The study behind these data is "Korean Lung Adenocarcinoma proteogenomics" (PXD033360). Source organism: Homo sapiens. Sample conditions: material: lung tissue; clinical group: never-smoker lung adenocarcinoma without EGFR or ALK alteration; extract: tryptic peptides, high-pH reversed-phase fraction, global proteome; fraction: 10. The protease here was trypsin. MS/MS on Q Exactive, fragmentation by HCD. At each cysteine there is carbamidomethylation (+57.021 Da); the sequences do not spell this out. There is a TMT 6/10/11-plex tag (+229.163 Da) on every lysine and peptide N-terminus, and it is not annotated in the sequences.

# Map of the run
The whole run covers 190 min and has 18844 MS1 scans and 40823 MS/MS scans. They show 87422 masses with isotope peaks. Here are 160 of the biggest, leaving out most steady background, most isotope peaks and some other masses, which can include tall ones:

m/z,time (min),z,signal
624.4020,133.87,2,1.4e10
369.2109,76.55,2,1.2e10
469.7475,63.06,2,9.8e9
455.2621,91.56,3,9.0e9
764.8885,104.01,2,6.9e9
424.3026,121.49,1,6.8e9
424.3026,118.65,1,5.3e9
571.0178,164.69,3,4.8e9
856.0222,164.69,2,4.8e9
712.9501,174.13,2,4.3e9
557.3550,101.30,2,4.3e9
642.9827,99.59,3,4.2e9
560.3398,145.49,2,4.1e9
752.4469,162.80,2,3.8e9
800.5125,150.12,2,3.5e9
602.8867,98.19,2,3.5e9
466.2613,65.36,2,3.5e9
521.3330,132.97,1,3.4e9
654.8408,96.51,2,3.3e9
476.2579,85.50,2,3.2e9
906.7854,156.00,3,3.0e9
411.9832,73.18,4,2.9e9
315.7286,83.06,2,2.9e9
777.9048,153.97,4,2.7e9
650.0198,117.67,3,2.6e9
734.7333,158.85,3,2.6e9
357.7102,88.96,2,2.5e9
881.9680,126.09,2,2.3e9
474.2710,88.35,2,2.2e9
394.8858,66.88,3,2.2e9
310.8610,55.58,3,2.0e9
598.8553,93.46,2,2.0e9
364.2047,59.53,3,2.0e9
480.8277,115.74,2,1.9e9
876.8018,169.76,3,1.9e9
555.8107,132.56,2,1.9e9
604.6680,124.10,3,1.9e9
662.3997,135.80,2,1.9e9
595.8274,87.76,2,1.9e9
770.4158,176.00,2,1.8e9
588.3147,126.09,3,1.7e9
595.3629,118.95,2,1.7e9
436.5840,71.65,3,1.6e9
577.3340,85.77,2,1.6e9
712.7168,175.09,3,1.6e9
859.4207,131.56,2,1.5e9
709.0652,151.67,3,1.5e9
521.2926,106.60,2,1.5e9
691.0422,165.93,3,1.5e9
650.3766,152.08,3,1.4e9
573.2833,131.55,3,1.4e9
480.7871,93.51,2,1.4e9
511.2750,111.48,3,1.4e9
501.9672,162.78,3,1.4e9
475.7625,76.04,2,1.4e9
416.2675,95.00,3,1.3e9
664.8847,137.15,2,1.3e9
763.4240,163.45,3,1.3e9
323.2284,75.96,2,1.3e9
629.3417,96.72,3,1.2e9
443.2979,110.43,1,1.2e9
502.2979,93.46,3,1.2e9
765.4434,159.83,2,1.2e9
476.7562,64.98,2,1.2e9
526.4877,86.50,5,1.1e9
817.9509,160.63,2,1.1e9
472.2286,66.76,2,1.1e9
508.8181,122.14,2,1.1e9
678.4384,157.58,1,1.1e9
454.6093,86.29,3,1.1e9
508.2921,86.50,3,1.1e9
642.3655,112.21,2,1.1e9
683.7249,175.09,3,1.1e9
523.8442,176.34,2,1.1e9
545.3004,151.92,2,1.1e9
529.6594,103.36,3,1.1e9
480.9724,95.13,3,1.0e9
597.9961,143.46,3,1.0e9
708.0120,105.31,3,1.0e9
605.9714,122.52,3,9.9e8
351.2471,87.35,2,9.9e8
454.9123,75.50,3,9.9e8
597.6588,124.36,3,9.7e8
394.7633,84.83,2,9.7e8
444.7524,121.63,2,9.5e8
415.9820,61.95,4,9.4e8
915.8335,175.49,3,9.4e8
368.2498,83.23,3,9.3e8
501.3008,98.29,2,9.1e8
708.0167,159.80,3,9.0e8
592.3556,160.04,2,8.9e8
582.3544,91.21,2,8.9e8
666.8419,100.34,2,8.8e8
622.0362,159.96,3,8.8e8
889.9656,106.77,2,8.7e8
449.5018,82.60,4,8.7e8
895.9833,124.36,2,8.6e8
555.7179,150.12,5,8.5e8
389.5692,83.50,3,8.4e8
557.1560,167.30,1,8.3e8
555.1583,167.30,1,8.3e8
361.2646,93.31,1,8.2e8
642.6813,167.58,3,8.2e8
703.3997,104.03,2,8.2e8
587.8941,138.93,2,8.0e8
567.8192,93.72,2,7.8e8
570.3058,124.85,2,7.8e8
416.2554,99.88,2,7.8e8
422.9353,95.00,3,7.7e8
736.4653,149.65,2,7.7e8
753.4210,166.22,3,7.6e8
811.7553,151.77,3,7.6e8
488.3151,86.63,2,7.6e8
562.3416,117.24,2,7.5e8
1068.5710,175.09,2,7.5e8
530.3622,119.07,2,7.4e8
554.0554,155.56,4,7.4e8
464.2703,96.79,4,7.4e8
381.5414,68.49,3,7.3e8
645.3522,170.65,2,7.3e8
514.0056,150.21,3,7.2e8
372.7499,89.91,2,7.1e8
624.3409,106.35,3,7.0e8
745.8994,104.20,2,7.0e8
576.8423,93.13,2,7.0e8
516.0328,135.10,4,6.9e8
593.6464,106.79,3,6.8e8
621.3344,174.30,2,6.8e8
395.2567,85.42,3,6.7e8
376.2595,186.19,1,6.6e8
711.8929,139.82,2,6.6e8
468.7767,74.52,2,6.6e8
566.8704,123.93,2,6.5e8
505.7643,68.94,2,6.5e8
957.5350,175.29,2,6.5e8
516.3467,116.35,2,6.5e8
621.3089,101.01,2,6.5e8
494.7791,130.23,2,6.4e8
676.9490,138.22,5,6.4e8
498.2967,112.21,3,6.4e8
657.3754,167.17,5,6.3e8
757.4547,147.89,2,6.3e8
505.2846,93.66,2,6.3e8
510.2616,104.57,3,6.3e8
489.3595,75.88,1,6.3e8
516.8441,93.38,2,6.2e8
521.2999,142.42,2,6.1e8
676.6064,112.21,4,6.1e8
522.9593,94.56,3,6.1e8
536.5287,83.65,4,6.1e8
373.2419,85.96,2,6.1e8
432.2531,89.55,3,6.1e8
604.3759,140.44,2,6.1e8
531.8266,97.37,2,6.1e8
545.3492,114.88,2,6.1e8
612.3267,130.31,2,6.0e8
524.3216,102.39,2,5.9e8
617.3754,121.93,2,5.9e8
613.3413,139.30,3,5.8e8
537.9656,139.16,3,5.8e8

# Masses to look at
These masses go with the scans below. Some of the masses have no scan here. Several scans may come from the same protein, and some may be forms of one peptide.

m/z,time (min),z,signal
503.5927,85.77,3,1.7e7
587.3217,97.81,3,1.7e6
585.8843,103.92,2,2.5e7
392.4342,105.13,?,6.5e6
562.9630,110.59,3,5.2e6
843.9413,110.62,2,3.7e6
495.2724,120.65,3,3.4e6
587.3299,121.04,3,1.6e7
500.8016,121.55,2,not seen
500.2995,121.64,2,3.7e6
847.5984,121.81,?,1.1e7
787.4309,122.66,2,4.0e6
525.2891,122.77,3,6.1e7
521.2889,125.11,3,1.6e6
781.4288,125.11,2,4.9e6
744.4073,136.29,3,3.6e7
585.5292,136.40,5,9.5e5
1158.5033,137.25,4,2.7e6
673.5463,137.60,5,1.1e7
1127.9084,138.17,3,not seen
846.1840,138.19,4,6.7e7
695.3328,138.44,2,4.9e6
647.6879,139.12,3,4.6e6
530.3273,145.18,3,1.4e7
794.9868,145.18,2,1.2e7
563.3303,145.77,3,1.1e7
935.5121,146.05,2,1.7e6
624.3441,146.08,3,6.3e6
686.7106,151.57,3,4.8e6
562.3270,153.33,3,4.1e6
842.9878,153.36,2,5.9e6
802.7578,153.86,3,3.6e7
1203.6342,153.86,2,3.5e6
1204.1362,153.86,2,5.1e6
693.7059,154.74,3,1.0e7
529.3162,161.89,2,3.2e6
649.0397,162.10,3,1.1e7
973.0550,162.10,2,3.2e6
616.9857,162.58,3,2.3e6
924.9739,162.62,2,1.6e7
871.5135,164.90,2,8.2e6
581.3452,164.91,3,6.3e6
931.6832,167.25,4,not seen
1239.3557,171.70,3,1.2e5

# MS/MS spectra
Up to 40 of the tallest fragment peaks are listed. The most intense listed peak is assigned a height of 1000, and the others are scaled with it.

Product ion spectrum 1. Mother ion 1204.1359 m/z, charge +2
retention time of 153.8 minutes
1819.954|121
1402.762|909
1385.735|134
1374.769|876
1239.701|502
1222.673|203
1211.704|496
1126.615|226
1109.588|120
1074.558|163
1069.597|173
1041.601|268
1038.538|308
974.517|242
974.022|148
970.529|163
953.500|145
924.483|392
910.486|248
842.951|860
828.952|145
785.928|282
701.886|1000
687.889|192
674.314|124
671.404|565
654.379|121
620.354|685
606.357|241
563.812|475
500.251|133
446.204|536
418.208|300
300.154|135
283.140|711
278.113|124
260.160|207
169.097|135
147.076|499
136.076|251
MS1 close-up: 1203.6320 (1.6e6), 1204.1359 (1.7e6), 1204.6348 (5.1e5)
Call: GRLDNGQVGLYPANYVEAIQ via the M+1 peak
Conf.: 99%
Lower-ranked matches: n/a
Annotated peaks: {"147.076": "y1", "260.160": "y2", "671.404": "b4", "970.529": "b7", "1069.597": "b8", "1126.615": "b9", "1239.701": "b10", "620.354": "b10++", "1402.762": "b11", "701.886": "b11++", "785.928": "b13++", "842.951": "b14++", "924.483": "b15++", "974.022": "b16++", "1038.538": "b17++", "654.379": "b4-NH3", "953.500": "b7-NH3", "1109.588": "b9-NH3", "1222.673": "b10-NH3", "1385.735": "b11-NH3", "1041.601": "a8", "1211.704": "a10", "1374.769": "a11", "169.097": "int PA", "278.113": "int NY", "283.140": "int PAN", "300.154": "int VEA", "446.204": "int YPAN", "674.314": "int PANYVE", "136.076": "imm(Y)", "974.517": "b16++ iso1"}

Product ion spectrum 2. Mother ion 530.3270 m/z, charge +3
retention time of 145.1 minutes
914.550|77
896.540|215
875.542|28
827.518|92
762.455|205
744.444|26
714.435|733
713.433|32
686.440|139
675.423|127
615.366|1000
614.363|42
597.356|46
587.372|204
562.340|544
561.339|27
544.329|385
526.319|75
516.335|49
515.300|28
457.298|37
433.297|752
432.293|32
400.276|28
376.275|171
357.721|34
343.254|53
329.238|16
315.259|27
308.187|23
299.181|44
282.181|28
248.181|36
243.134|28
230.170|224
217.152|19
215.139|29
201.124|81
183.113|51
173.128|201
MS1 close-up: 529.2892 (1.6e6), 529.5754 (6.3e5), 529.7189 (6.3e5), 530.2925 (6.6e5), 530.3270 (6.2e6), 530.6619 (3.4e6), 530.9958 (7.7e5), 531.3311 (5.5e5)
Call: LGGSAVISLEGK
Conf.: 99%
Lower-ranked matches: n/a
Annotated peaks: {"376.275": "y1", "433.297": "y2", "217.152": "y2++", "562.340": "y3", "675.423": "y4", "762.455": "y5", "875.542": "y6", "343.254": "b1", "400.276": "b2", "457.298": "b3", "544.329": "b4", "615.366": "b5", "714.435": "b6", "827.518": "b7", "914.550": "b8", "744.444": "y5-H2O", "526.319": "b4-H2O", "597.356": "b5-H2O", "896.540": "b8-H2O", "315.259": "a1", "516.335": "a4", "587.372": "a5", "686.440": "a6", "173.128": "int IS-CO", "183.113": "int IS-H2O", "201.124": "int IS", "215.139": "int LE-CO", "243.134": "int LE", "230.170": "intact tag"}

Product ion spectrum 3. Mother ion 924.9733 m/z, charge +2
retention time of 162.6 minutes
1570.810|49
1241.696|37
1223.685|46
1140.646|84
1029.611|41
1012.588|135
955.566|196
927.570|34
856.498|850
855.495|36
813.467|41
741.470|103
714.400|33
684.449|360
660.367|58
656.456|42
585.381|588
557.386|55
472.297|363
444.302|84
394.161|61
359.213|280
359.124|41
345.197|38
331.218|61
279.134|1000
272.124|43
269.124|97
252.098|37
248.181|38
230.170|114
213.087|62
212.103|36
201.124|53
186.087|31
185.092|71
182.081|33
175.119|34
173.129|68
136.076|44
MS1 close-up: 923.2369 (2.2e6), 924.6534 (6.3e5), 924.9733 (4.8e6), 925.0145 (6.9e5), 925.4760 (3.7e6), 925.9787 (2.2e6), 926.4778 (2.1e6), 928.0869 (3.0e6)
Call: EILVGDVGQTVDDPY
Conf.: 99%
Lower-ranked matches: n/a
Annotated peaks: {"182.081": "y1", "279.134": "y2", "394.161": "y3", "359.213": "b1", "472.297": "b2", "585.381": "b3", "684.449": "b4", "741.470": "b5", "856.498": "b6", "955.566": "b7", "1012.588": "b8", "1140.646": "b9", "1241.696": "b10", "1570.810": "b13", "1223.685": "b10-H2O", "331.218": "a1", "444.302": "a2", "557.386": "a3", "656.456": "a4", "927.570": "a7", "173.129": "int TV-CO", "185.092": "int DP-CO", "186.087": "int GQ", "201.124": "int TV", "213.087": "int DP", "272.124": "int VGD", "136.076": "imm(Y)", "230.170": "intact tag"}

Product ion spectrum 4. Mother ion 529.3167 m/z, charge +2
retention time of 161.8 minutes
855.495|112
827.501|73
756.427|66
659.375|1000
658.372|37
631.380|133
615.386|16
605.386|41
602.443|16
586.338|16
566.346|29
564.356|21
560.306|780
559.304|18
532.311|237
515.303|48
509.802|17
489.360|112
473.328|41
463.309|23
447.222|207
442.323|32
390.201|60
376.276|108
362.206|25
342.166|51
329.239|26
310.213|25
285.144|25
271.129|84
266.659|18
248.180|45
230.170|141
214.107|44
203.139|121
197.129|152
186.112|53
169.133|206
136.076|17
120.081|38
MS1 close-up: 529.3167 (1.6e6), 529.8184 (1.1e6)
Call: CGLVPVLA
Conf.: 99%
Lower-ranked matches: n/a
Annotated peaks: {"203.139": "y2", "390.201": "b1", "447.222": "b2", "560.306": "b3", "659.375": "b4", "756.427": "b5", "855.495": "b6", "362.206": "a1", "532.311": "a3", "631.380": "a4", "827.501": "a6", "169.133": "int VP-CO", "197.129": "int VP", "310.213": "int LVP", "230.170": "intact tag"}

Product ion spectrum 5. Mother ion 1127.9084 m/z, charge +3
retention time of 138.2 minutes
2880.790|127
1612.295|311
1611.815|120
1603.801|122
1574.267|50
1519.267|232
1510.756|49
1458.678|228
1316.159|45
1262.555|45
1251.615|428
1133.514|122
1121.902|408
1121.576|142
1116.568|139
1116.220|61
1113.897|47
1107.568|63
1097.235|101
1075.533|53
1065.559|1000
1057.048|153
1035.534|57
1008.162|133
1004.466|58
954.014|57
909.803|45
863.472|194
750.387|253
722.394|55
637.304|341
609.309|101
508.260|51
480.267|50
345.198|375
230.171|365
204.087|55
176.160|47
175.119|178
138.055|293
Call: DYELLCLDGTRKPVEEYANCHLAR via the M+1 peak
Conf.: 90%
Lower-ranked matches: n/a
Annotated peaks: {"175.119": "y1", "1004.466": "y8", "1133.514": "y9", "1262.555": "y10", "1458.678": "y12", "1065.559": "y16++", "1316.159": "y20++", "345.198": "b1", "508.260": "b2", "637.304": "b3", "750.387": "b4", "863.472": "b5", "1251.615": "b8", "1603.801": "b23++", "1057.048": "y16-NH3++", "480.267": "a2", "609.309": "a3", "722.394": "a4", "1121.576": "precursor-H2O+++", "1121.902": "precursor-NH3+++", "230.171": "intact tag"}

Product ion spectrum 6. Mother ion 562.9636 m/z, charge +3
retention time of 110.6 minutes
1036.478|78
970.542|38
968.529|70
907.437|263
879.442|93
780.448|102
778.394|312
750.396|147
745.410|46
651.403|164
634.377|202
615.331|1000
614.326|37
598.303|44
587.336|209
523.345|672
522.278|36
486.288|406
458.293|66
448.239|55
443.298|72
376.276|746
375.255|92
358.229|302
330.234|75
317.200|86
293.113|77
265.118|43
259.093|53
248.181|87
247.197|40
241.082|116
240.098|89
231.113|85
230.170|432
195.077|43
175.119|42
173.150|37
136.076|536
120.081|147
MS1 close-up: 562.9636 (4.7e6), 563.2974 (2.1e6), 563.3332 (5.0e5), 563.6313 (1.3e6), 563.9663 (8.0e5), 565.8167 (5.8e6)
Call: QQEYEEQFK
Conf.: 99%
Lower-ranked matches: n/a
Annotated peaks: {"376.276": "y1", "523.345": "y2", "651.403": "y3", "780.448": "y4", "358.229": "b1", "486.288": "b2", "615.331": "b3", "778.394": "b4", "907.437": "b5", "1036.478": "b6", "634.377": "y3-NH3", "598.303": "b3-NH3", "330.234": "a1", "458.293": "a2", "587.336": "a3", "750.396": "a4", "879.442": "a5", "241.082": "int EE-H2O", "259.093": "int EE", "265.118": "int EY-CO", "293.113": "int EY", "120.081": "imm(F)", "136.076": "imm(Y)", "230.170": "intact tag"}

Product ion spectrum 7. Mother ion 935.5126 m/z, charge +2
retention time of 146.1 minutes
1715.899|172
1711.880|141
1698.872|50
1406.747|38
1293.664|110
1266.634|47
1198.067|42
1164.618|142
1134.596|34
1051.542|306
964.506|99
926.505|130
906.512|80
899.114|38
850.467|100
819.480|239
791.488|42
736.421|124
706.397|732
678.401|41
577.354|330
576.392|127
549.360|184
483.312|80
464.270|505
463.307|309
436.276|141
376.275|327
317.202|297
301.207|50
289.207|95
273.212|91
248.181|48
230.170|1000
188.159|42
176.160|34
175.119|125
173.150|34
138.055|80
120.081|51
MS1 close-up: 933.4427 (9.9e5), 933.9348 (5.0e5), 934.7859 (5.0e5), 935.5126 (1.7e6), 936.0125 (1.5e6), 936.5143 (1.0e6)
Call: SFIEISNNCLSK
Conf.: 99%
Lower-ranked matches: n/a
Annotated peaks: {"376.275": "y1", "463.307": "y2", "576.392": "y3", "736.421": "y4", "850.467": "y5", "964.506": "y6", "1051.542": "y7", "1164.618": "y8", "1293.664": "y9", "1406.747": "y10", "317.202": "b1", "464.270": "b2", "577.354": "b3", "706.397": "b4", "819.480": "b5", "906.512": "b6", "1134.596": "b8", "289.207": "a1", "436.276": "a2", "549.360": "a3", "678.401": "a4", "791.488": "a5", "926.505": "precursor-H2O++", "120.081": "imm(F)", "230.170": "intact tag"}

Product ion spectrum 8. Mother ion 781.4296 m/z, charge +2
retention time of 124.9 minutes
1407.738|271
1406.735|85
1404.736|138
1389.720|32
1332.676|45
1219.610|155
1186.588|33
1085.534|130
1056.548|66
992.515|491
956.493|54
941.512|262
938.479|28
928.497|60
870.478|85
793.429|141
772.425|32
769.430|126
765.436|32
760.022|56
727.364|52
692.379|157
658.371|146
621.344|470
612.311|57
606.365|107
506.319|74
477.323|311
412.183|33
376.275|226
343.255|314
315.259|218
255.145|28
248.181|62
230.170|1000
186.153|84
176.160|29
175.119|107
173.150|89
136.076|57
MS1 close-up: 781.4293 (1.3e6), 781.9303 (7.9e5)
Call: LYDATYETK
Conf.: 99%
Lower-ranked matches: n/a
Annotated peaks: {"376.275": "y1", "477.323": "y2", "606.365": "y3", "769.430": "y4", "870.478": "y5", "941.512": "y6", "1056.548": "y7", "1219.610": "y8", "343.255": "b1", "506.319": "b2", "621.344": "b3", "692.379": "b4", "793.429": "b5", "956.493": "b6", "1085.534": "b7", "1186.588": "b8", "938.479": "b6-H2O", "315.259": "a1", "765.436": "a5", "928.497": "a6", "772.425": "precursor-H2O++", "136.076": "imm(Y)", "230.170": "intact tag"}

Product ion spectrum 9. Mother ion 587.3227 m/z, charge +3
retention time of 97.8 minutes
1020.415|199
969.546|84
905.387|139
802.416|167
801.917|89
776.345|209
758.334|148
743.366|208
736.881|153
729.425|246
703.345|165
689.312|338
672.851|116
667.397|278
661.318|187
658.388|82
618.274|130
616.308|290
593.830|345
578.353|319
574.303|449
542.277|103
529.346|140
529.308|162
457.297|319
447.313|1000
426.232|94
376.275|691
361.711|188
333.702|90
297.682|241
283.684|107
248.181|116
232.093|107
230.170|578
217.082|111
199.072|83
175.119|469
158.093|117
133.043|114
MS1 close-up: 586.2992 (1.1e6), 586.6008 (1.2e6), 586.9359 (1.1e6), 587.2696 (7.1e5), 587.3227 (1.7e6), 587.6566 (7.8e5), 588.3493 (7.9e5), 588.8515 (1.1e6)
Call: GTADEATRAEIQIR
Conf.: 99%
Lower-ranked matches: n/a
Annotated peaks: {"175.119": "y1", "529.346": "y4", "658.388": "y5", "729.425": "y6", "529.308": "y9++", "593.830": "y10++", "574.303": "b4", "703.345": "b5", "616.308": "b10++", "672.851": "b11++", "736.881": "b12++", "158.093": "y1-NH3", "969.546": "y8-NH3", "230.170": "intact tag"}

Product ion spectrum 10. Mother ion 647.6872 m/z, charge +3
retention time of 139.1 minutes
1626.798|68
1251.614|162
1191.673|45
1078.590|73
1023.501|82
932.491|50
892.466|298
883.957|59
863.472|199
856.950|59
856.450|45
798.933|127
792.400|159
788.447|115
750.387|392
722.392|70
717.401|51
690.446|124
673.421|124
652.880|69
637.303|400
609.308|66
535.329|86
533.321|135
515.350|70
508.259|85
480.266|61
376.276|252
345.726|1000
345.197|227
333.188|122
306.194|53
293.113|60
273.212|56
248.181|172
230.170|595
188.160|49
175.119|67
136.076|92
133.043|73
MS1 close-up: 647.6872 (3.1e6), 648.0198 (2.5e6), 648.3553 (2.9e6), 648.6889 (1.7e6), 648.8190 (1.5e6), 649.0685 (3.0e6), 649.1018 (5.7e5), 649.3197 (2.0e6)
Call: DYELLCLDGTRK
Conf.: 99%
Lower-ranked matches: n/a
Annotated peaks: {"376.276": "y1", "690.446": "y4", "345.726": "y4++", "1078.590": "y7", "1191.673": "y8", "652.880": "y9++", "717.401": "y10++", "798.933": "y11++", "345.197": "b1", "508.259": "b2", "637.303": "b3", "750.387": "b4", "863.472": "b5", "1023.501": "b6", "1251.614": "b8", "515.350": "y2-NH3", "673.421": "y4-NH3", "788.447": "y5-NH3", "480.266": "a2", "609.308": "a3", "722.392": "a4", "293.113": "int YE", "133.043": "imm(C(cam))", "136.076": "imm(Y)", "230.170": "intact tag"}

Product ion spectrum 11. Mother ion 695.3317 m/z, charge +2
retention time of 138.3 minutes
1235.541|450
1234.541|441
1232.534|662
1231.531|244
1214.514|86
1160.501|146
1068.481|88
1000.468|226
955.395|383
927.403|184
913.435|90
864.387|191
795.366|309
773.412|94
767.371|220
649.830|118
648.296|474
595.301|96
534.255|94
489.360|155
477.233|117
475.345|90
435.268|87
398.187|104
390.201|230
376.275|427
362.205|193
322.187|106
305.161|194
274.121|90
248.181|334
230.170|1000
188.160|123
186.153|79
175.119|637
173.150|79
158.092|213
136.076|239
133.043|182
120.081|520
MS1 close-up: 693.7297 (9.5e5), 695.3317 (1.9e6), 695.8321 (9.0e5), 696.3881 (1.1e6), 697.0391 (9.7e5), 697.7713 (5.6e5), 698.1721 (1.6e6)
Call: CSGNFCLFR
Conf.: 99%
Lower-ranked matches: n/a
Annotated peaks: {"175.119": "y1", "322.187": "y2", "435.268": "y3", "595.301": "y4", "913.435": "y7", "1000.468": "y8", "390.201": "b1", "477.233": "b2", "534.255": "b3", "648.296": "b4", "795.366": "b5", "955.395": "b6", "1068.481": "b7", "158.092": "y1-NH3", "305.161": "y2-NH3", "362.205": "a1", "767.371": "a5", "927.403": "a6", "274.121": "int CL", "120.081": "imm(F)", "133.043": "imm(C(cam))", "230.170": "intact tag"}

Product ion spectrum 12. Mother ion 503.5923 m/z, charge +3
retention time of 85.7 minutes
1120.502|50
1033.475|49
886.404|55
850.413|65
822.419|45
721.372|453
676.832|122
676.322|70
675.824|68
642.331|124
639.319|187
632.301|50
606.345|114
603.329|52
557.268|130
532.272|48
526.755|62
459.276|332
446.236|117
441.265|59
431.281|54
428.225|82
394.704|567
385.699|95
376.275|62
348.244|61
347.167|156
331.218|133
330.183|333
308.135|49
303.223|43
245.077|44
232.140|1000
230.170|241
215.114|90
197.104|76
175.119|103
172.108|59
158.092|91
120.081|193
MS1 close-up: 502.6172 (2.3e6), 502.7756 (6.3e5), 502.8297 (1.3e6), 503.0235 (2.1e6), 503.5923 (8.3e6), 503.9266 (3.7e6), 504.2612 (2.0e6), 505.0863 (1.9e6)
Call: TQFDEGRVDGR
Conf.: 99%
Lower-ranked matches: n/a
Annotated peaks: {"175.119": "y1", "232.140": "y2", "347.167": "y3", "446.236": "y4", "330.183": "y6++", "394.704": "y7++", "331.218": "b1", "459.276": "b2", "606.345": "b3", "721.372": "b4", "850.413": "b5", "532.272": "b7++", "639.319": "b9++", "158.092": "y1-NH3", "215.114": "y2-NH3", "428.225": "y4-H2O", "642.331": "y6-NH3", "385.699": "y7-H2O++", "886.404": "y8-NH3", "1033.475": "y9-NH3", "441.265": "b2-H2O", "303.223": "a1", "431.281": "a2", "822.419": "a5", "245.077": "int DE", "120.081": "imm(F)", "230.170": "intact tag"}

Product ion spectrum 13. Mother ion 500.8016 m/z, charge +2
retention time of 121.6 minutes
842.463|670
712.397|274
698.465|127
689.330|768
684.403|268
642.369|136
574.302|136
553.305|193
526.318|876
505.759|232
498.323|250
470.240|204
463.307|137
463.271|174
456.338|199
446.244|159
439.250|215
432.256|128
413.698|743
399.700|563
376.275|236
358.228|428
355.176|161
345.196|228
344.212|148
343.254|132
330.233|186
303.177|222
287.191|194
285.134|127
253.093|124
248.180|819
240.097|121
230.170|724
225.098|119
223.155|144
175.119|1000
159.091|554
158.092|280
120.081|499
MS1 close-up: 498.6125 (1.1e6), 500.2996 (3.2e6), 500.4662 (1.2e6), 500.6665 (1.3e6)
Call: GAPAWLR via the M+1 peak
Conf.: 95%
Lower-ranked matches: n/a
Annotated peaks: {"175.119": "y1", "642.369": "y5", "287.191": "b1", "358.228": "b2", "526.318": "b4", "712.397": "b5", "158.092": "y1-NH3", "330.233": "a2", "498.323": "a4", "684.403": "a5", "355.176": "int PAW", "159.091": "imm(W)", "230.170": "intact tag"}

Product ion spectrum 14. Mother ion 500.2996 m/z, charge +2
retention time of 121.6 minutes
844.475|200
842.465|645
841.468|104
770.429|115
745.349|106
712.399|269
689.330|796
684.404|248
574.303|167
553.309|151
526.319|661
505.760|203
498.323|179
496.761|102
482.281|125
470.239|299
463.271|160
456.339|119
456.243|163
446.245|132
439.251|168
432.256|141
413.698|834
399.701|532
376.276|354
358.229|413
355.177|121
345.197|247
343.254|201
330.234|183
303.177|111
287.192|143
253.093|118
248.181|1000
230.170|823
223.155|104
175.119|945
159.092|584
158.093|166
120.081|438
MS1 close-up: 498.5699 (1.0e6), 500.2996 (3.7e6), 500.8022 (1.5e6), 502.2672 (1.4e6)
Call: GAPAWLR
Conf.: 80%
Lower-ranked matches: n/a
Annotated peaks: {"175.119": "y1", "287.192": "b1", "358.229": "b2", "526.319": "b4", "712.399": "b5", "158.093": "y1-NH3", "330.234": "a2", "498.323": "a4", "684.404": "a5", "355.177": "int PAW", "159.092": "imm(W)", "230.170": "intact tag"}

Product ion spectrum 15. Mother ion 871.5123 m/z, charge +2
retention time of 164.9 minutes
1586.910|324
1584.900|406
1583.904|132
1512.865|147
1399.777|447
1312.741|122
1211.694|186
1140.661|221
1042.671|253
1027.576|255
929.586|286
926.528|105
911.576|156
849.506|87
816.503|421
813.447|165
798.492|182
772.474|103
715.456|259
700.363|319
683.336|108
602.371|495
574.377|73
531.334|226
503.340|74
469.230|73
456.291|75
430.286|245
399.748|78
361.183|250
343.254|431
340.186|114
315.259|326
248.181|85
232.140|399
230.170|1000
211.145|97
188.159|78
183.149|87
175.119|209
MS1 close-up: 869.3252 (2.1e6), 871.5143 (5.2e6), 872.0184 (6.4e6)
Call: LSTAITLLPLEEGR
Conf.: 99%
Lower-ranked matches: n/a
Annotated peaks: {"175.119": "y1", "232.140": "y2", "361.183": "y3", "700.363": "y6", "813.447": "y7", "926.528": "y8", "1027.576": "y9", "1140.661": "y10", "1211.694": "y11", "1312.741": "y12", "1399.777": "y13", "343.254": "b1", "430.286": "b2", "531.334": "b3", "602.371": "b4", "715.456": "b5", "816.503": "b6", "929.586": "b7", "1042.671": "b8", "683.336": "y6-NH3", "798.492": "b6-H2O", "911.576": "b7-H2O", "315.259": "a1", "503.340": "a3", "574.377": "a4", "183.149": "int LP-CO", "211.145": "int LP", "340.186": "int PLE", "469.230": "int PLEE", "230.170": "intact tag"}

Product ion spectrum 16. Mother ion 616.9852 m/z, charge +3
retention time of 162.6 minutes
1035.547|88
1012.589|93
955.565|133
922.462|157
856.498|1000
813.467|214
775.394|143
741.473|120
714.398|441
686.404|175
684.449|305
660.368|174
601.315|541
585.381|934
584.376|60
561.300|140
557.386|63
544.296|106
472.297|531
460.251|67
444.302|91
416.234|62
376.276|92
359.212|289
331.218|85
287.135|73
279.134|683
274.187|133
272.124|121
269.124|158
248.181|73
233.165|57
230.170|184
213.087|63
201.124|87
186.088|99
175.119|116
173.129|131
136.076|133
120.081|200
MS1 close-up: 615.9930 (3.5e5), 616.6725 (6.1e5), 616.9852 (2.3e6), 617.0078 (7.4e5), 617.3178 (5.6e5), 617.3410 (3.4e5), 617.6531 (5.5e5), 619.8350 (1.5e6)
The same neutral mass as scan 3, at another charge and at about the same time. Recurring here: that scan's b2, b3, b4, b5, b6, b7, b8 and y2.
Call: EILVGDVGQTVDDPY
Conf.: 99%
Lower-ranked matches: n/a
Annotated peaks: {"279.134": "y2", "359.212": "b1", "472.297": "b2", "585.381": "b3", "684.449": "b4", "741.473": "b5", "856.498": "b6", "955.565": "b7", "1012.589": "b8", "331.218": "a1", "444.302": "a2", "557.386": "a3", "173.129": "int TV-CO", "186.088": "int GQ", "201.124": "int TV", "213.087": "int DP", "269.124": "int GQT-H2O", "272.124": "int VGD", "287.135": "int GQT", "136.076": "imm(Y)", "230.170": "intact tag"}

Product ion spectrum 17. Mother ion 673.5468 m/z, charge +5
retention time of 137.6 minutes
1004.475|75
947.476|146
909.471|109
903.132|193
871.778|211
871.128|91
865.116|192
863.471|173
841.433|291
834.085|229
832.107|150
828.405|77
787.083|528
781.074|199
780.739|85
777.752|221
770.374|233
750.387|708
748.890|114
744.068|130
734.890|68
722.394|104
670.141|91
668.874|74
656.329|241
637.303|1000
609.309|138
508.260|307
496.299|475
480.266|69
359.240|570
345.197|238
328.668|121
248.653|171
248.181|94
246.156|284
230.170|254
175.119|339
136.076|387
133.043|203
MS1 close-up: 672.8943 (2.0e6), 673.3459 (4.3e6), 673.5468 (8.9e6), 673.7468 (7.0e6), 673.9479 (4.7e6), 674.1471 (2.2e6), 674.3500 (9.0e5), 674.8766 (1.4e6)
Call: no reliable match

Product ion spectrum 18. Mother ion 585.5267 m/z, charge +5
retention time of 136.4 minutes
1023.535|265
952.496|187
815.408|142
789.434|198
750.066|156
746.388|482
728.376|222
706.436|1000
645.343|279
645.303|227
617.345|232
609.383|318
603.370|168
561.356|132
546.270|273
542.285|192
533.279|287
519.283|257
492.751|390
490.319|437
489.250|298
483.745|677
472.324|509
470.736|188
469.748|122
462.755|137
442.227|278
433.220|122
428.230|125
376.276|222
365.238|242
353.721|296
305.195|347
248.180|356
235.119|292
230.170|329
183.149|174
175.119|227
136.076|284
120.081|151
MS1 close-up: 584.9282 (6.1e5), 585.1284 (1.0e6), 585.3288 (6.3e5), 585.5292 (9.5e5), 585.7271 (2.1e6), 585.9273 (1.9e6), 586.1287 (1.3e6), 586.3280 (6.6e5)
Call: DGAGDVAFVKHSTIFEN(deam)LANK via the M+2 peak
Conf.: 75%
Lower-ranked matches: DGAGDVAFVKHSTIFENLANK via the M+3 peak (10%)
The extra dalton could be deamidation or an isotope peak.
Annotated peaks, taking the likeliest candidate: {"376.276": "y1", "490.319": "y2", "561.356": "y3", "645.303": "b5", "815.408": "b7", "750.066": "b17+++", "120.081": "imm(F)", "230.170": "intact tag"}

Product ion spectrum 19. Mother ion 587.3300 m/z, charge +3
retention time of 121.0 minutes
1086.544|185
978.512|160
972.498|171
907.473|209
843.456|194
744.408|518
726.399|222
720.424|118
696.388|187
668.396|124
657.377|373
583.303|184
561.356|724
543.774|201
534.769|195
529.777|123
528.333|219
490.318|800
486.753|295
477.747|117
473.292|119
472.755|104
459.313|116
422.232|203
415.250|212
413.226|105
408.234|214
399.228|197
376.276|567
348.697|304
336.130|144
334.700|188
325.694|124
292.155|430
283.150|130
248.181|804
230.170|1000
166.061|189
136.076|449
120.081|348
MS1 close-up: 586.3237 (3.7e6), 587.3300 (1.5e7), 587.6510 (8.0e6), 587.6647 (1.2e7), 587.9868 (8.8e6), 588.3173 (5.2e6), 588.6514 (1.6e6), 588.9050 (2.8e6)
Call: HST(fo)IFENLANK
Conf.: 50%
Lower-ranked matches: HS(fo)TIFENLANK (40%)
Positional isomers that this scan does not fully resolve.
Annotated peaks, taking the likeliest candidate: {"376.276": "y1", "490.318": "y2", "561.356": "y3", "583.303": "b3", "292.155": "b3++", "696.388": "b4", "348.697": "b4++", "843.456": "b5", "422.232": "b5++", "972.498": "b6", "486.753": "b6++", "1086.544": "b7", "543.774": "b7++", "473.292": "y2-NH3", "283.150": "b3-H2O++", "413.226": "b5-H2O++", "477.747": "b6-H2O++", "534.769": "b7-H2O++", "668.396": "a4", "120.081": "imm(F)", "230.170": "intact tag"}

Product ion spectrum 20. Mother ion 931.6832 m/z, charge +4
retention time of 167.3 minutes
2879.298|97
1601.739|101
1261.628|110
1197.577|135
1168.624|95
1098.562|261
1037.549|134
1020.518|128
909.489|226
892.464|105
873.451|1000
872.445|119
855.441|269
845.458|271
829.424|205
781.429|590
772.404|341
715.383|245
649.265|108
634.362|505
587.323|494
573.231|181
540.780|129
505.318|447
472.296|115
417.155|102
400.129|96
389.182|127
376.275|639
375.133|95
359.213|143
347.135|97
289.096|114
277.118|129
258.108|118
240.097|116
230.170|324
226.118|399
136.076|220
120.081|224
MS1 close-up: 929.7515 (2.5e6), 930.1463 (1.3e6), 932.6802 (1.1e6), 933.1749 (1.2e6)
Call: ELDQGTPQYMENMEQVFEQCQQFEEK
Conf.: 99%
Lower-ranked matches: n/a
Annotated peaks: {"376.275": "y1", "505.318": "y2", "634.362": "y3", "781.429": "y4", "909.489": "y5", "1037.549": "y6", "1197.577": "y7", "1601.739": "y10", "359.213": "b1", "472.296": "b2", "587.323": "b3", "715.383": "b4", "772.404": "b5", "873.451": "b6", "1098.562": "b8", "1261.628": "b9", "892.464": "y5-NH3", "1020.518": "y6-NH3", "855.441": "b6-H2O", "845.458": "a6", "226.118": "int PQ", "240.097": "int EQ-H2O", "258.108": "int EQ", "277.118": "int FE", "289.096": "int QC", "375.133": "int MEN", "389.182": "int PQY", "417.155": "int QCQ", "649.265": "int PQYME", "120.081": "imm(F)", "136.076": "imm(Y)", "230.170": "intact tag"}

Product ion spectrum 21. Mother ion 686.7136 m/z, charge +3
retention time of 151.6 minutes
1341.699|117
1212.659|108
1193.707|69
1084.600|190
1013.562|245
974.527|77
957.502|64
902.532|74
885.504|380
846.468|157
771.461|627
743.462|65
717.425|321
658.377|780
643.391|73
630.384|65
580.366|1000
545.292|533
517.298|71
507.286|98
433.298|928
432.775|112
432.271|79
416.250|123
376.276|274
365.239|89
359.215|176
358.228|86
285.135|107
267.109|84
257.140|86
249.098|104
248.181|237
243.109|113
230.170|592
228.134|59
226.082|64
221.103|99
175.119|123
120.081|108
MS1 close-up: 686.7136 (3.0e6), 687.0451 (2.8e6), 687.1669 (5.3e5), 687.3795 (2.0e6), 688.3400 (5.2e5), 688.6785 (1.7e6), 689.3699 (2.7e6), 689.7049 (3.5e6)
Call: WELLNQAQEHFGK
Conf.: 99%
Lower-ranked matches: n/a
Annotated peaks: {"376.276": "y1", "433.298": "y2", "580.366": "y3", "717.425": "y4", "359.215": "y4++", "846.468": "y5", "974.527": "y6", "416.250": "b1", "545.292": "b2", "658.377": "b3", "771.461": "b4", "885.504": "b5", "1013.562": "b6", "1084.600": "b7", "1212.659": "b8", "1341.699": "b9", "957.502": "y6-NH3", "517.298": "a2", "630.384": "a3", "743.462": "a4", "228.134": "int LN", "243.109": "int NQ", "249.098": "int EH-H2O", "257.140": "int HF-CO", "267.109": "int EH", "285.135": "int HF", "120.081": "imm(F)", "230.170": "intact tag"}

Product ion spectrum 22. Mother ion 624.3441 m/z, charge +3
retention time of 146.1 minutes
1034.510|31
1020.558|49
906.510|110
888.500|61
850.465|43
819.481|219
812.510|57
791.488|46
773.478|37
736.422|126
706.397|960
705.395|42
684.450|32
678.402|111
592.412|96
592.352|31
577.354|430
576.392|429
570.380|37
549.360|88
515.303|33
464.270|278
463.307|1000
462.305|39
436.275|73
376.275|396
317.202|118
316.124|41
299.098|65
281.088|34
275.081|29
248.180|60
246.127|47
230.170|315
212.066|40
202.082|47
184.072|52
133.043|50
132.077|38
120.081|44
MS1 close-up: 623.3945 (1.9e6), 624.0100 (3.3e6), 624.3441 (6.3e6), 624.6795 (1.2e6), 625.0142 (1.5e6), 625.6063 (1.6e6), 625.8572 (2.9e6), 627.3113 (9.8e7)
Call: SFIEISNNCLSK via the M+1 peak
Conf.: 99%
Lower-ranked matches: n/a
Annotated peaks: {"376.275": "y1", "463.307": "y2", "576.392": "y3", "736.422": "y4", "850.465": "y5", "317.202": "b1", "464.270": "b2", "577.354": "b3", "706.397": "b4", "819.481": "b5", "906.510": "b6", "1020.558": "b7", "1034.510": "y7-NH3", "888.500": "b6-H2O", "436.275": "a2", "549.360": "a3", "678.402": "a4", "791.488": "a5", "184.072": "int SN-H2O", "202.082": "int SN", "275.081": "int NC", "316.124": "int SNN", "120.081": "imm(F)", "133.043": "imm(C(cam))", "230.170": "intact tag"}

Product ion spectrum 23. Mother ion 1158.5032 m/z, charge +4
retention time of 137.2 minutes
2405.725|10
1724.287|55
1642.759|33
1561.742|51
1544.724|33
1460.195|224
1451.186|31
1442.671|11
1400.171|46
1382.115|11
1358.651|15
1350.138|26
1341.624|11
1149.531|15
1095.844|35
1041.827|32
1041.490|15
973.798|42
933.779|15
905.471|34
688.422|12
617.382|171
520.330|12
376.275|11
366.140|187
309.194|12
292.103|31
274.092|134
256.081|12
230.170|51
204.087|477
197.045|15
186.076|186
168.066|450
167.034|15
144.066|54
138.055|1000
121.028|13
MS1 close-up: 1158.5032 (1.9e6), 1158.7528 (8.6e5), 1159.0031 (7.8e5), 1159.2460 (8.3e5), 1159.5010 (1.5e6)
Call: IN(HexNAc4Hex5NeuAc1)HCRFDEFFSEGCAPGSK via the M+1 peak
Conf.: 90%
Lower-ranked matches: n/a
Annotated peaks: {"376.275": "y1", "520.330": "y3", "617.382": "y4", "309.194": "y4++", "688.422": "y5", "905.471": "y7", "1544.724": "y12", "138.055": "HexNAc fragment oxonium", "144.066": "HexNAc fragment oxonium", "168.066": "HexNAc-2H2O oxonium", "186.076": "HexNAc-H2O oxonium", "204.087": "HexNAc oxonium", "274.092": "NeuAc-H2O oxonium", "292.103": "NeuAc oxonium", "366.140": "HexHexNAc oxonium", "973.798": "Y1+++", "1041.490": "Y2+++", "1149.531": "Y4+++", "1358.651": "Y0++", "1460.195": "Y1++", "1561.742": "Y2++", "1642.759": "Y3++", "230.170": "intact tag", "1041.827": "Y2+++ iso1"}

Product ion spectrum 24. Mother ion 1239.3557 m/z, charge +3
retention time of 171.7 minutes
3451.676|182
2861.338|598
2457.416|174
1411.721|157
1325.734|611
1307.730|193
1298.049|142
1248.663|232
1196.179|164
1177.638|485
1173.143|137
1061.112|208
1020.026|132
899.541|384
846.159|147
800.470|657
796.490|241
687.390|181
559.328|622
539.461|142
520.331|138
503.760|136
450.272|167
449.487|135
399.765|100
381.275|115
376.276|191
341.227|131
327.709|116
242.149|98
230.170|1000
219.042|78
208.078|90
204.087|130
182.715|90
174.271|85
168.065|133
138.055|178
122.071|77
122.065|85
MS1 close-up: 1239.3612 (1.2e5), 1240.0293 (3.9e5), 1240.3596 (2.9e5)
Call: TLDAGLVYDAYLAPNNLKPVVAEFYGSK
Conf.: 90%
Lower-ranked matches: n/a
Annotated peaks: {"376.276": "y1", "520.331": "y3", "1325.734": "y10", "1061.112": "y15++", "559.328": "b3", "687.390": "b5", "800.470": "b6", "899.541": "b7", "1177.638": "b9", "1248.663": "b10", "1411.721": "b11", "1196.179": "b18++", "1307.730": "y10-H2O", "242.149": "int AGL", "796.490": "int PNNLK", "230.170": "intact tag"}

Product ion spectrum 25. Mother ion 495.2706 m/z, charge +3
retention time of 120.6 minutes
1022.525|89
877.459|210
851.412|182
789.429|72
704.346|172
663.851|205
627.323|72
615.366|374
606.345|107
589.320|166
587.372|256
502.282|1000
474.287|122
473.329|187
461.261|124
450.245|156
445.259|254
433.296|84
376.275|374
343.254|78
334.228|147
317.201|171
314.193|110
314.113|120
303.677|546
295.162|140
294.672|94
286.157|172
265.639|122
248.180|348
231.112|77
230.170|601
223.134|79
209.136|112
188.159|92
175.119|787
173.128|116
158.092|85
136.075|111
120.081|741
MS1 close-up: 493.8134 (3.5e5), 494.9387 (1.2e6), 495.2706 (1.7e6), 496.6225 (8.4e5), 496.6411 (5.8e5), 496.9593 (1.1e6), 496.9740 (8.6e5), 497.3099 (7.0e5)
Call: SQGLFDQFRR via the M+1 peak
Conf.: 99%
Lower-ranked matches: n/a
Annotated peaks: {"175.119": "y1", "606.345": "y4", "303.677": "y4++", "317.201": "b1", "445.259": "b2", "502.282": "b3", "615.366": "b4", "877.459": "b6", "158.092": "y1-NH3", "314.193": "y2-NH3", "461.261": "y3-NH3", "589.320": "y4-NH3", "295.162": "y4-NH3++", "704.346": "y5-NH3", "851.412": "y6-NH3", "474.287": "a3", "587.372": "a4", "120.081": "imm(F)", "230.170": "intact tag"}

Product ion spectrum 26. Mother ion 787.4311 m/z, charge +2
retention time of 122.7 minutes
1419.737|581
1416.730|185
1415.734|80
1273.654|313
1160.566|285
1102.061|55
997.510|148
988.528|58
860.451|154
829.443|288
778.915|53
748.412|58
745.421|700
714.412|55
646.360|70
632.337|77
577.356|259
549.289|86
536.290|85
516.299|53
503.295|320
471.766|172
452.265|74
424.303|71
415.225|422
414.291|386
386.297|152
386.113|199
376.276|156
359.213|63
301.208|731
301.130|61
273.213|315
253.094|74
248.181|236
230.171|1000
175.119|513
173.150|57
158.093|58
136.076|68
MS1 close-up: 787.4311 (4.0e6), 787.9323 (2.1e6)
Call: AIYHDLEQSIR
Conf.: 99%
Lower-ranked matches: n/a
Annotated peaks: {"175.119": "y1", "503.295": "y4", "632.337": "y5", "745.421": "y6", "860.451": "y7", "997.510": "y8", "1160.566": "y9", "1273.654": "y10", "301.208": "b1", "414.291": "b2", "577.356": "b3", "714.412": "b4", "829.443": "b5", "415.225": "b5++", "471.766": "b6++", "536.290": "b7++", "158.093": "y1-NH3", "273.213": "a1", "386.297": "a2", "778.915": "precursor-NH3++", "253.094": "int HD", "301.130": "int YH", "136.076": "imm(Y)", "230.171": "intact tag"}

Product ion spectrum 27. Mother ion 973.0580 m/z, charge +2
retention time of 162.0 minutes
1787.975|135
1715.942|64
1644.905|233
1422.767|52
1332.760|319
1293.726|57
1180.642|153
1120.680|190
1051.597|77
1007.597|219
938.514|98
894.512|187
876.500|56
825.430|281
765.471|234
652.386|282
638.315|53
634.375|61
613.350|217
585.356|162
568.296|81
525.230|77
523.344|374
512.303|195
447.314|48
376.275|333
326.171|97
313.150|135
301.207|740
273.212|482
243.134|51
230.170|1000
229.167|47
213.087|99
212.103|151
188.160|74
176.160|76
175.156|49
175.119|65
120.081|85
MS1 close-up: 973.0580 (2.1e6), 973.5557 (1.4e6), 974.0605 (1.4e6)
Call: APNTPDILEIEFK
Conf.: 99%
Lower-ranked matches: n/a
Annotated peaks: {"376.275": "y1", "523.344": "y2", "652.386": "y3", "765.471": "y4", "894.512": "y5", "1007.597": "y6", "1120.680": "y7", "1332.760": "y9", "1644.905": "y12", "301.207": "b1", "512.303": "b3", "613.350": "b4", "825.430": "b6", "938.514": "b7", "1051.597": "b8", "1180.642": "b9", "1293.726": "b10", "1422.767": "b11", "634.375": "y3-H2O", "876.500": "y5-H2O", "273.212": "a1", "585.356": "a4", "212.103": "int PN", "213.087": "int PD", "243.134": "int LE", "313.150": "int PNT", "326.171": "int PDI", "525.230": "int PNTPD", "568.296": "int PDILE", "638.315": "int PNTPDI", "120.081": "imm(F)", "230.170": "intact tag"}

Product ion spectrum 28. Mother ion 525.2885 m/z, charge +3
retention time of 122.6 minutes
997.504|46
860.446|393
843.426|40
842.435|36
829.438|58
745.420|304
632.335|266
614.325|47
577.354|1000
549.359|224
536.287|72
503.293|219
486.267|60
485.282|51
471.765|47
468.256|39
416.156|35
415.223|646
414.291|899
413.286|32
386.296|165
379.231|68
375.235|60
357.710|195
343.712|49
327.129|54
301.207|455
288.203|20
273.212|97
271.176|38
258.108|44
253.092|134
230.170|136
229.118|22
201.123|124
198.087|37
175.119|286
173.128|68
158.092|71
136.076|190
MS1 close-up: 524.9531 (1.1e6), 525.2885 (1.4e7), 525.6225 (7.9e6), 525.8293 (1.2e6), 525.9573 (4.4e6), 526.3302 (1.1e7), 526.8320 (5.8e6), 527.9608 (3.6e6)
Same neutral mass as scan 26, at another charge and at about the same time. Recurring here: that scan's b6++, b7++, y1, y4, y5, y6, y7 and y8.
Call: AIYHDLEQSIR
Conf.: 99%
Lower-ranked matches: n/a
Annotated peaks: {"175.119": "y1", "288.203": "y2", "375.235": "y3", "503.293": "y4", "632.335": "y5", "745.420": "y6", "860.446": "y7", "997.504": "y8", "301.207": "b1", "414.291": "b2", "577.354": "b3", "357.710": "b4++", "829.438": "b5", "415.223": "b5++", "471.765": "b6++", "536.287": "b7++", "158.092": "y1-NH3", "271.176": "y2-NH3", "485.282": "y4-H2O", "486.267": "y4-NH3", "614.325": "y5-H2O", "842.435": "y7-H2O", "843.426": "y7-NH3", "273.212": "a1", "386.296": "a2", "549.359": "a3", "173.128": "int SI-CO", "201.123": "int SI", "229.118": "int DL", "253.092": "int HD", "258.108": "int EQ", "416.156": "int YHD", "136.076": "imm(Y)", "230.170": "intact tag"}

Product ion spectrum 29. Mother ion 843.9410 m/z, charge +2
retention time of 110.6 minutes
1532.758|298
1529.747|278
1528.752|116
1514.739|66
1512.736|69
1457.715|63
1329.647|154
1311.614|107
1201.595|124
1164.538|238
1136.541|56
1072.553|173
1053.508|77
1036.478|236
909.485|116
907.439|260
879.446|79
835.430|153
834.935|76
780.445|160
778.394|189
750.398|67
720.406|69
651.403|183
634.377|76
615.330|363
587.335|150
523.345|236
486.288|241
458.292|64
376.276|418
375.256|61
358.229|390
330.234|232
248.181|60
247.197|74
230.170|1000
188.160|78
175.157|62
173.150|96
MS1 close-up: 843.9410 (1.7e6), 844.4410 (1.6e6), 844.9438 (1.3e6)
Same neutral mass as scan 6, in a different charge state and at about the same time. Recurring here: that scan's b3, b4, b5, b6, y1, y2, y3 and y4.
Call: QQEYEEQFK
Conf.: 99%
Lower-ranked matches: n/a
Annotated peaks: {"376.276": "y1", "523.345": "y2", "651.403": "y3", "780.445": "y4", "909.485": "y5", "1072.553": "y6", "1201.595": "y7", "1329.647": "y8", "358.229": "b1", "486.288": "b2", "615.330": "b3", "778.394": "b4", "907.439": "b5", "1036.478": "b6", "1164.538": "b7", "1311.614": "b8", "634.377": "y3-NH3", "330.234": "a1", "458.292": "a2", "587.335": "a3", "750.398": "a4", "879.446": "a5", "1136.541": "a7", "834.935": "precursor-H2O++", "835.430": "precursor-NH3++", "230.170": "intact tag"}

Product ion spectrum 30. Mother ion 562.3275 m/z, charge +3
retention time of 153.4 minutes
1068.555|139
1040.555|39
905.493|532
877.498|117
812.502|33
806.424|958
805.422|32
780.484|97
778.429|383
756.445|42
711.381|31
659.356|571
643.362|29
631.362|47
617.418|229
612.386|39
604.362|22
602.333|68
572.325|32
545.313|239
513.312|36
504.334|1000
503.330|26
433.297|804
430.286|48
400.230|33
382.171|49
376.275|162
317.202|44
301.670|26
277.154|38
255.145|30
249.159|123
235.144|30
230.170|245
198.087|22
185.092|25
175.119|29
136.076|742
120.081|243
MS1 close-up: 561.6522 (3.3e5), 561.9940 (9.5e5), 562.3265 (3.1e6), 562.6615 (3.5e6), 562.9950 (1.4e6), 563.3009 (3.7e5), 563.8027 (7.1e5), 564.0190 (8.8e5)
Call: SLDGGFVYIAGK
Conf.: 99%
Lower-ranked matches: n/a
Annotated peaks: {"376.275": "y1", "433.297": "y2", "504.334": "y3", "617.418": "y4", "780.484": "y5", "317.202": "b1", "430.286": "b2", "545.313": "b3", "602.333": "b4", "659.356": "b5", "806.424": "b6", "905.493": "b7", "1068.555": "b8", "631.362": "a5", "778.429": "a6", "877.498": "a7", "1040.555": "a8", "249.159": "int YI-CO", "277.154": "int YI", "120.081": "imm(F)", "136.076": "imm(Y)", "230.170": "intact tag"}

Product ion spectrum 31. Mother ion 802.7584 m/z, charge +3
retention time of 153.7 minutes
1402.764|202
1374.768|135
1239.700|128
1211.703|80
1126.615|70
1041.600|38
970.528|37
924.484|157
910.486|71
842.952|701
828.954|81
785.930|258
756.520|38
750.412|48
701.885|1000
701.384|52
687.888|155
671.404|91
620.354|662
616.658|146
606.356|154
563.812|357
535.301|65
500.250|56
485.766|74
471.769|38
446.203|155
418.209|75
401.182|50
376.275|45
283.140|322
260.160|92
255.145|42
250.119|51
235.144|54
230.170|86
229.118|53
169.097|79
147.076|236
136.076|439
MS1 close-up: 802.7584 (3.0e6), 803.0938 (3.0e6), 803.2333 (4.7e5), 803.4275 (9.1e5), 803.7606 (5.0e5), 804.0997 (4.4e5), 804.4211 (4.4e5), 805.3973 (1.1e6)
Call: GRLDNGQVGLYPANYVEAIQ
Conf.: 99%
Lower-ranked matches: n/a
Annotated peaks: {"147.076": "y1", "260.160": "y2", "671.404": "b4", "970.528": "b7", "485.766": "b7++", "535.301": "b8++", "1126.615": "b9", "563.812": "b9++", "1239.700": "b10", "620.354": "b10++", "1402.764": "b11", "701.885": "b11++", "750.412": "b12++", "785.930": "b13++", "842.952": "b14++", "924.484": "b15++", "1211.703": "a10", "1374.768": "a11", "169.097": "int PA", "229.118": "int LD", "283.140": "int PAN", "446.203": "int YPAN", "136.076": "imm(Y)", "230.170": "intact tag"}

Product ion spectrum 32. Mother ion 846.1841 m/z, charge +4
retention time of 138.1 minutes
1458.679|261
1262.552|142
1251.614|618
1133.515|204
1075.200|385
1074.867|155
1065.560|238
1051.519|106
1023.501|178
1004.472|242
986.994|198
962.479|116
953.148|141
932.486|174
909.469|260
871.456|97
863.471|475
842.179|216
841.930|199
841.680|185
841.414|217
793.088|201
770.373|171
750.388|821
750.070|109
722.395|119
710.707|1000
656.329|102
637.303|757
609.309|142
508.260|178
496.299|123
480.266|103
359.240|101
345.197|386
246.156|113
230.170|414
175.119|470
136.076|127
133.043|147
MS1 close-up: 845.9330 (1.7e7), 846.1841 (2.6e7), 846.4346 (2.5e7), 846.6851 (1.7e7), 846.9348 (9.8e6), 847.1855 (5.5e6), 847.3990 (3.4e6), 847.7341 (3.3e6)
Call: DYELLCLDGTRKPVEEYANCHLAR via the M+1 peak
Conf.: 99%
Lower-ranked matches: n/a
Annotated peaks: {"175.119": "y1", "246.156": "y2", "359.240": "y3", "496.299": "y4", "656.329": "y5", "770.373": "y6", "841.414": "y7", "1004.472": "y8", "1133.515": "y9", "1262.552": "y10", "1458.679": "y12", "1065.560": "y16++", "710.707": "y16+++", "345.197": "b1", "508.260": "b2", "637.303": "b3", "750.388": "b4", "863.471": "b5", "1023.501": "b6", "1251.614": "b8", "750.070": "b15+++", "793.088": "b16+++", "962.479": "b20+++", "480.266": "a2", "609.309": "a3", "722.395": "a4", "841.680": "precursor-NH3++++", "133.043": "imm(C(cam))", "136.076": "imm(Y)", "230.170": "intact tag", "841.930": "precursor-NH3++++ iso1", "842.179": "precursor-NH3++++ iso2"}

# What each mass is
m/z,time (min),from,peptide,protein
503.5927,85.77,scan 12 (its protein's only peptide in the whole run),TQFDEGRVDGR,PPFIBP1 (rests on one peptide)
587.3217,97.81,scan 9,GTADEATRAEIQIR,ATP5F1D
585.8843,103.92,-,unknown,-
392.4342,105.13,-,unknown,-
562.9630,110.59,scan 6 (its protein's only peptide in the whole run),QQEYEEQFK,PSME3IP1 (rests on one peptide)
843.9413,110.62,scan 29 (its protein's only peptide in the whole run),QQEYEEQFK,PSME3IP1 (rests on one peptide)
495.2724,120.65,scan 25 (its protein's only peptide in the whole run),SQGLFDQFRR via the M+1 peak,BOD1L1 (rests on one peptide)
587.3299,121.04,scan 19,HST(fo)IFENLANK (site uncertain),TF
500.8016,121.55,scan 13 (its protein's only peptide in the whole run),GAPAWLR via the M+1 peak,CHST7 (rests on one peptide)
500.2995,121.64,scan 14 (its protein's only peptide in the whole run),GAPAWLR (uncertain),"CHST7, if the peptide is right (rests on one peptide)"
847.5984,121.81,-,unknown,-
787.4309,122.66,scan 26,AIYHDLEQSIR,PACSIN2
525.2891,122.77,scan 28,AIYHDLEQSIR,PACSIN2
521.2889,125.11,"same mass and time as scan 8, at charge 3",LYDATYETK,CFL1 (or a close relative)
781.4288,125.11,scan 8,LYDATYETK,CFL1 (or a close relative)
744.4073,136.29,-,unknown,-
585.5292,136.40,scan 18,DGAGDVAFVKHSTIFEN(deam)LANK via the M+2 peak (uncertain),TF
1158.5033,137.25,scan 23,IN(HexNAc4Hex5NeuAc1)HCRFDEFFSEGCAPGSK via the M+1 peak,TF
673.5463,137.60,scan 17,unknown,-
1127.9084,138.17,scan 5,DYELLCLDGTRKPVEEYANCHLAR via the M+1 peak,TF
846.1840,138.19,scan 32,DYELLCLDGTRKPVEEYANCHLAR via the M+1 peak,TF
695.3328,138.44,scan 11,CSGNFCLFR,TF
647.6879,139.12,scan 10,DYELLCLDGTRK,TF
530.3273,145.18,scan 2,LGGSAVISLEGK,CFL1
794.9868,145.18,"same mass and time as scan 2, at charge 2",LGGSAVISLEGK,CFL1
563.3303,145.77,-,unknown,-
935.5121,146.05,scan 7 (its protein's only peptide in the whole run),SFIEISNNCLSK,DUOX1 (or a close relative) (rests on one peptide)
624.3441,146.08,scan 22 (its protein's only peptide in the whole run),SFIEISNNCLSK via the M+1 peak,DUOX1 (or a close relative) (rests on one peptide)
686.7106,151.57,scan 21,WELLNQAQEHFGK,TF
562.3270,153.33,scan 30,SLDGGFVYIAGK,TF
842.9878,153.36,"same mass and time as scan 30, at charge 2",SLDGGFVYIAGK,TF
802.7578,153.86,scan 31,GRLDNGQVGLYPANYVEAIQ,PACSIN2
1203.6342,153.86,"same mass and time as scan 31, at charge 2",GRLDNGQVGLYPANYVEAIQ,PACSIN2
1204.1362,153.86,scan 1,GRLDNGQVGLYPANYVEAIQ via the M+1 peak,PACSIN2
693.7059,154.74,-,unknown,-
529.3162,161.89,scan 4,CGLVPVLA,TF (or a close relative)
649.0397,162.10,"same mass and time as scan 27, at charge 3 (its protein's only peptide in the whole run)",APNTPDILEIEFK,ASS1 (rests on one peptide)
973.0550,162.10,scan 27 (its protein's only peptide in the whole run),APNTPDILEIEFK,ASS1 (rests on one peptide)
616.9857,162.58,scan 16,EILVGDVGQTVDDPY,CFL1
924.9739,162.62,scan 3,EILVGDVGQTVDDPY,CFL1
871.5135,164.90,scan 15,LSTAITLLPLEEGR,PHLDB1
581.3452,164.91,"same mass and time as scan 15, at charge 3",LSTAITLLPLEEGR,PHLDB1
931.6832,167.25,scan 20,ELDQGTPQYMENMEQVFEQCQQFEEK,PACSIN2
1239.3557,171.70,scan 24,TLDAGLVYDAYLAPNNLKPVVAEFYGSK,TF

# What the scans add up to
- Scans 1, 20, 26, 28 and 31: 3 peptides of Protein kinase C and casein kinase substrate in neurons protein 2 (PACSIN2, Q9UNF0). These scans cover residues 214-239, 265-275 and 467-486 of its 486 residues.
- Scans 2, 3, 8 and 16: 3 peptides of Cofilin-1 (CFL1, P23528). These scans cover residues 54-68, 84-92 and 153-164 of its 166 residues. 1 of the peptides could also come from a close relative.
- Scans 4, 5, 10, 11, 18, 19, 21, 23, 24, 30 and 32: 10 peptides of Serotransferrin (TF, P02787). These scans cover residues 80-107, 216-236, 283-295, 409-428, 490-508, 577-600 and 634-642 of its 698 residues. 1 of the peptides could also come from a close relative.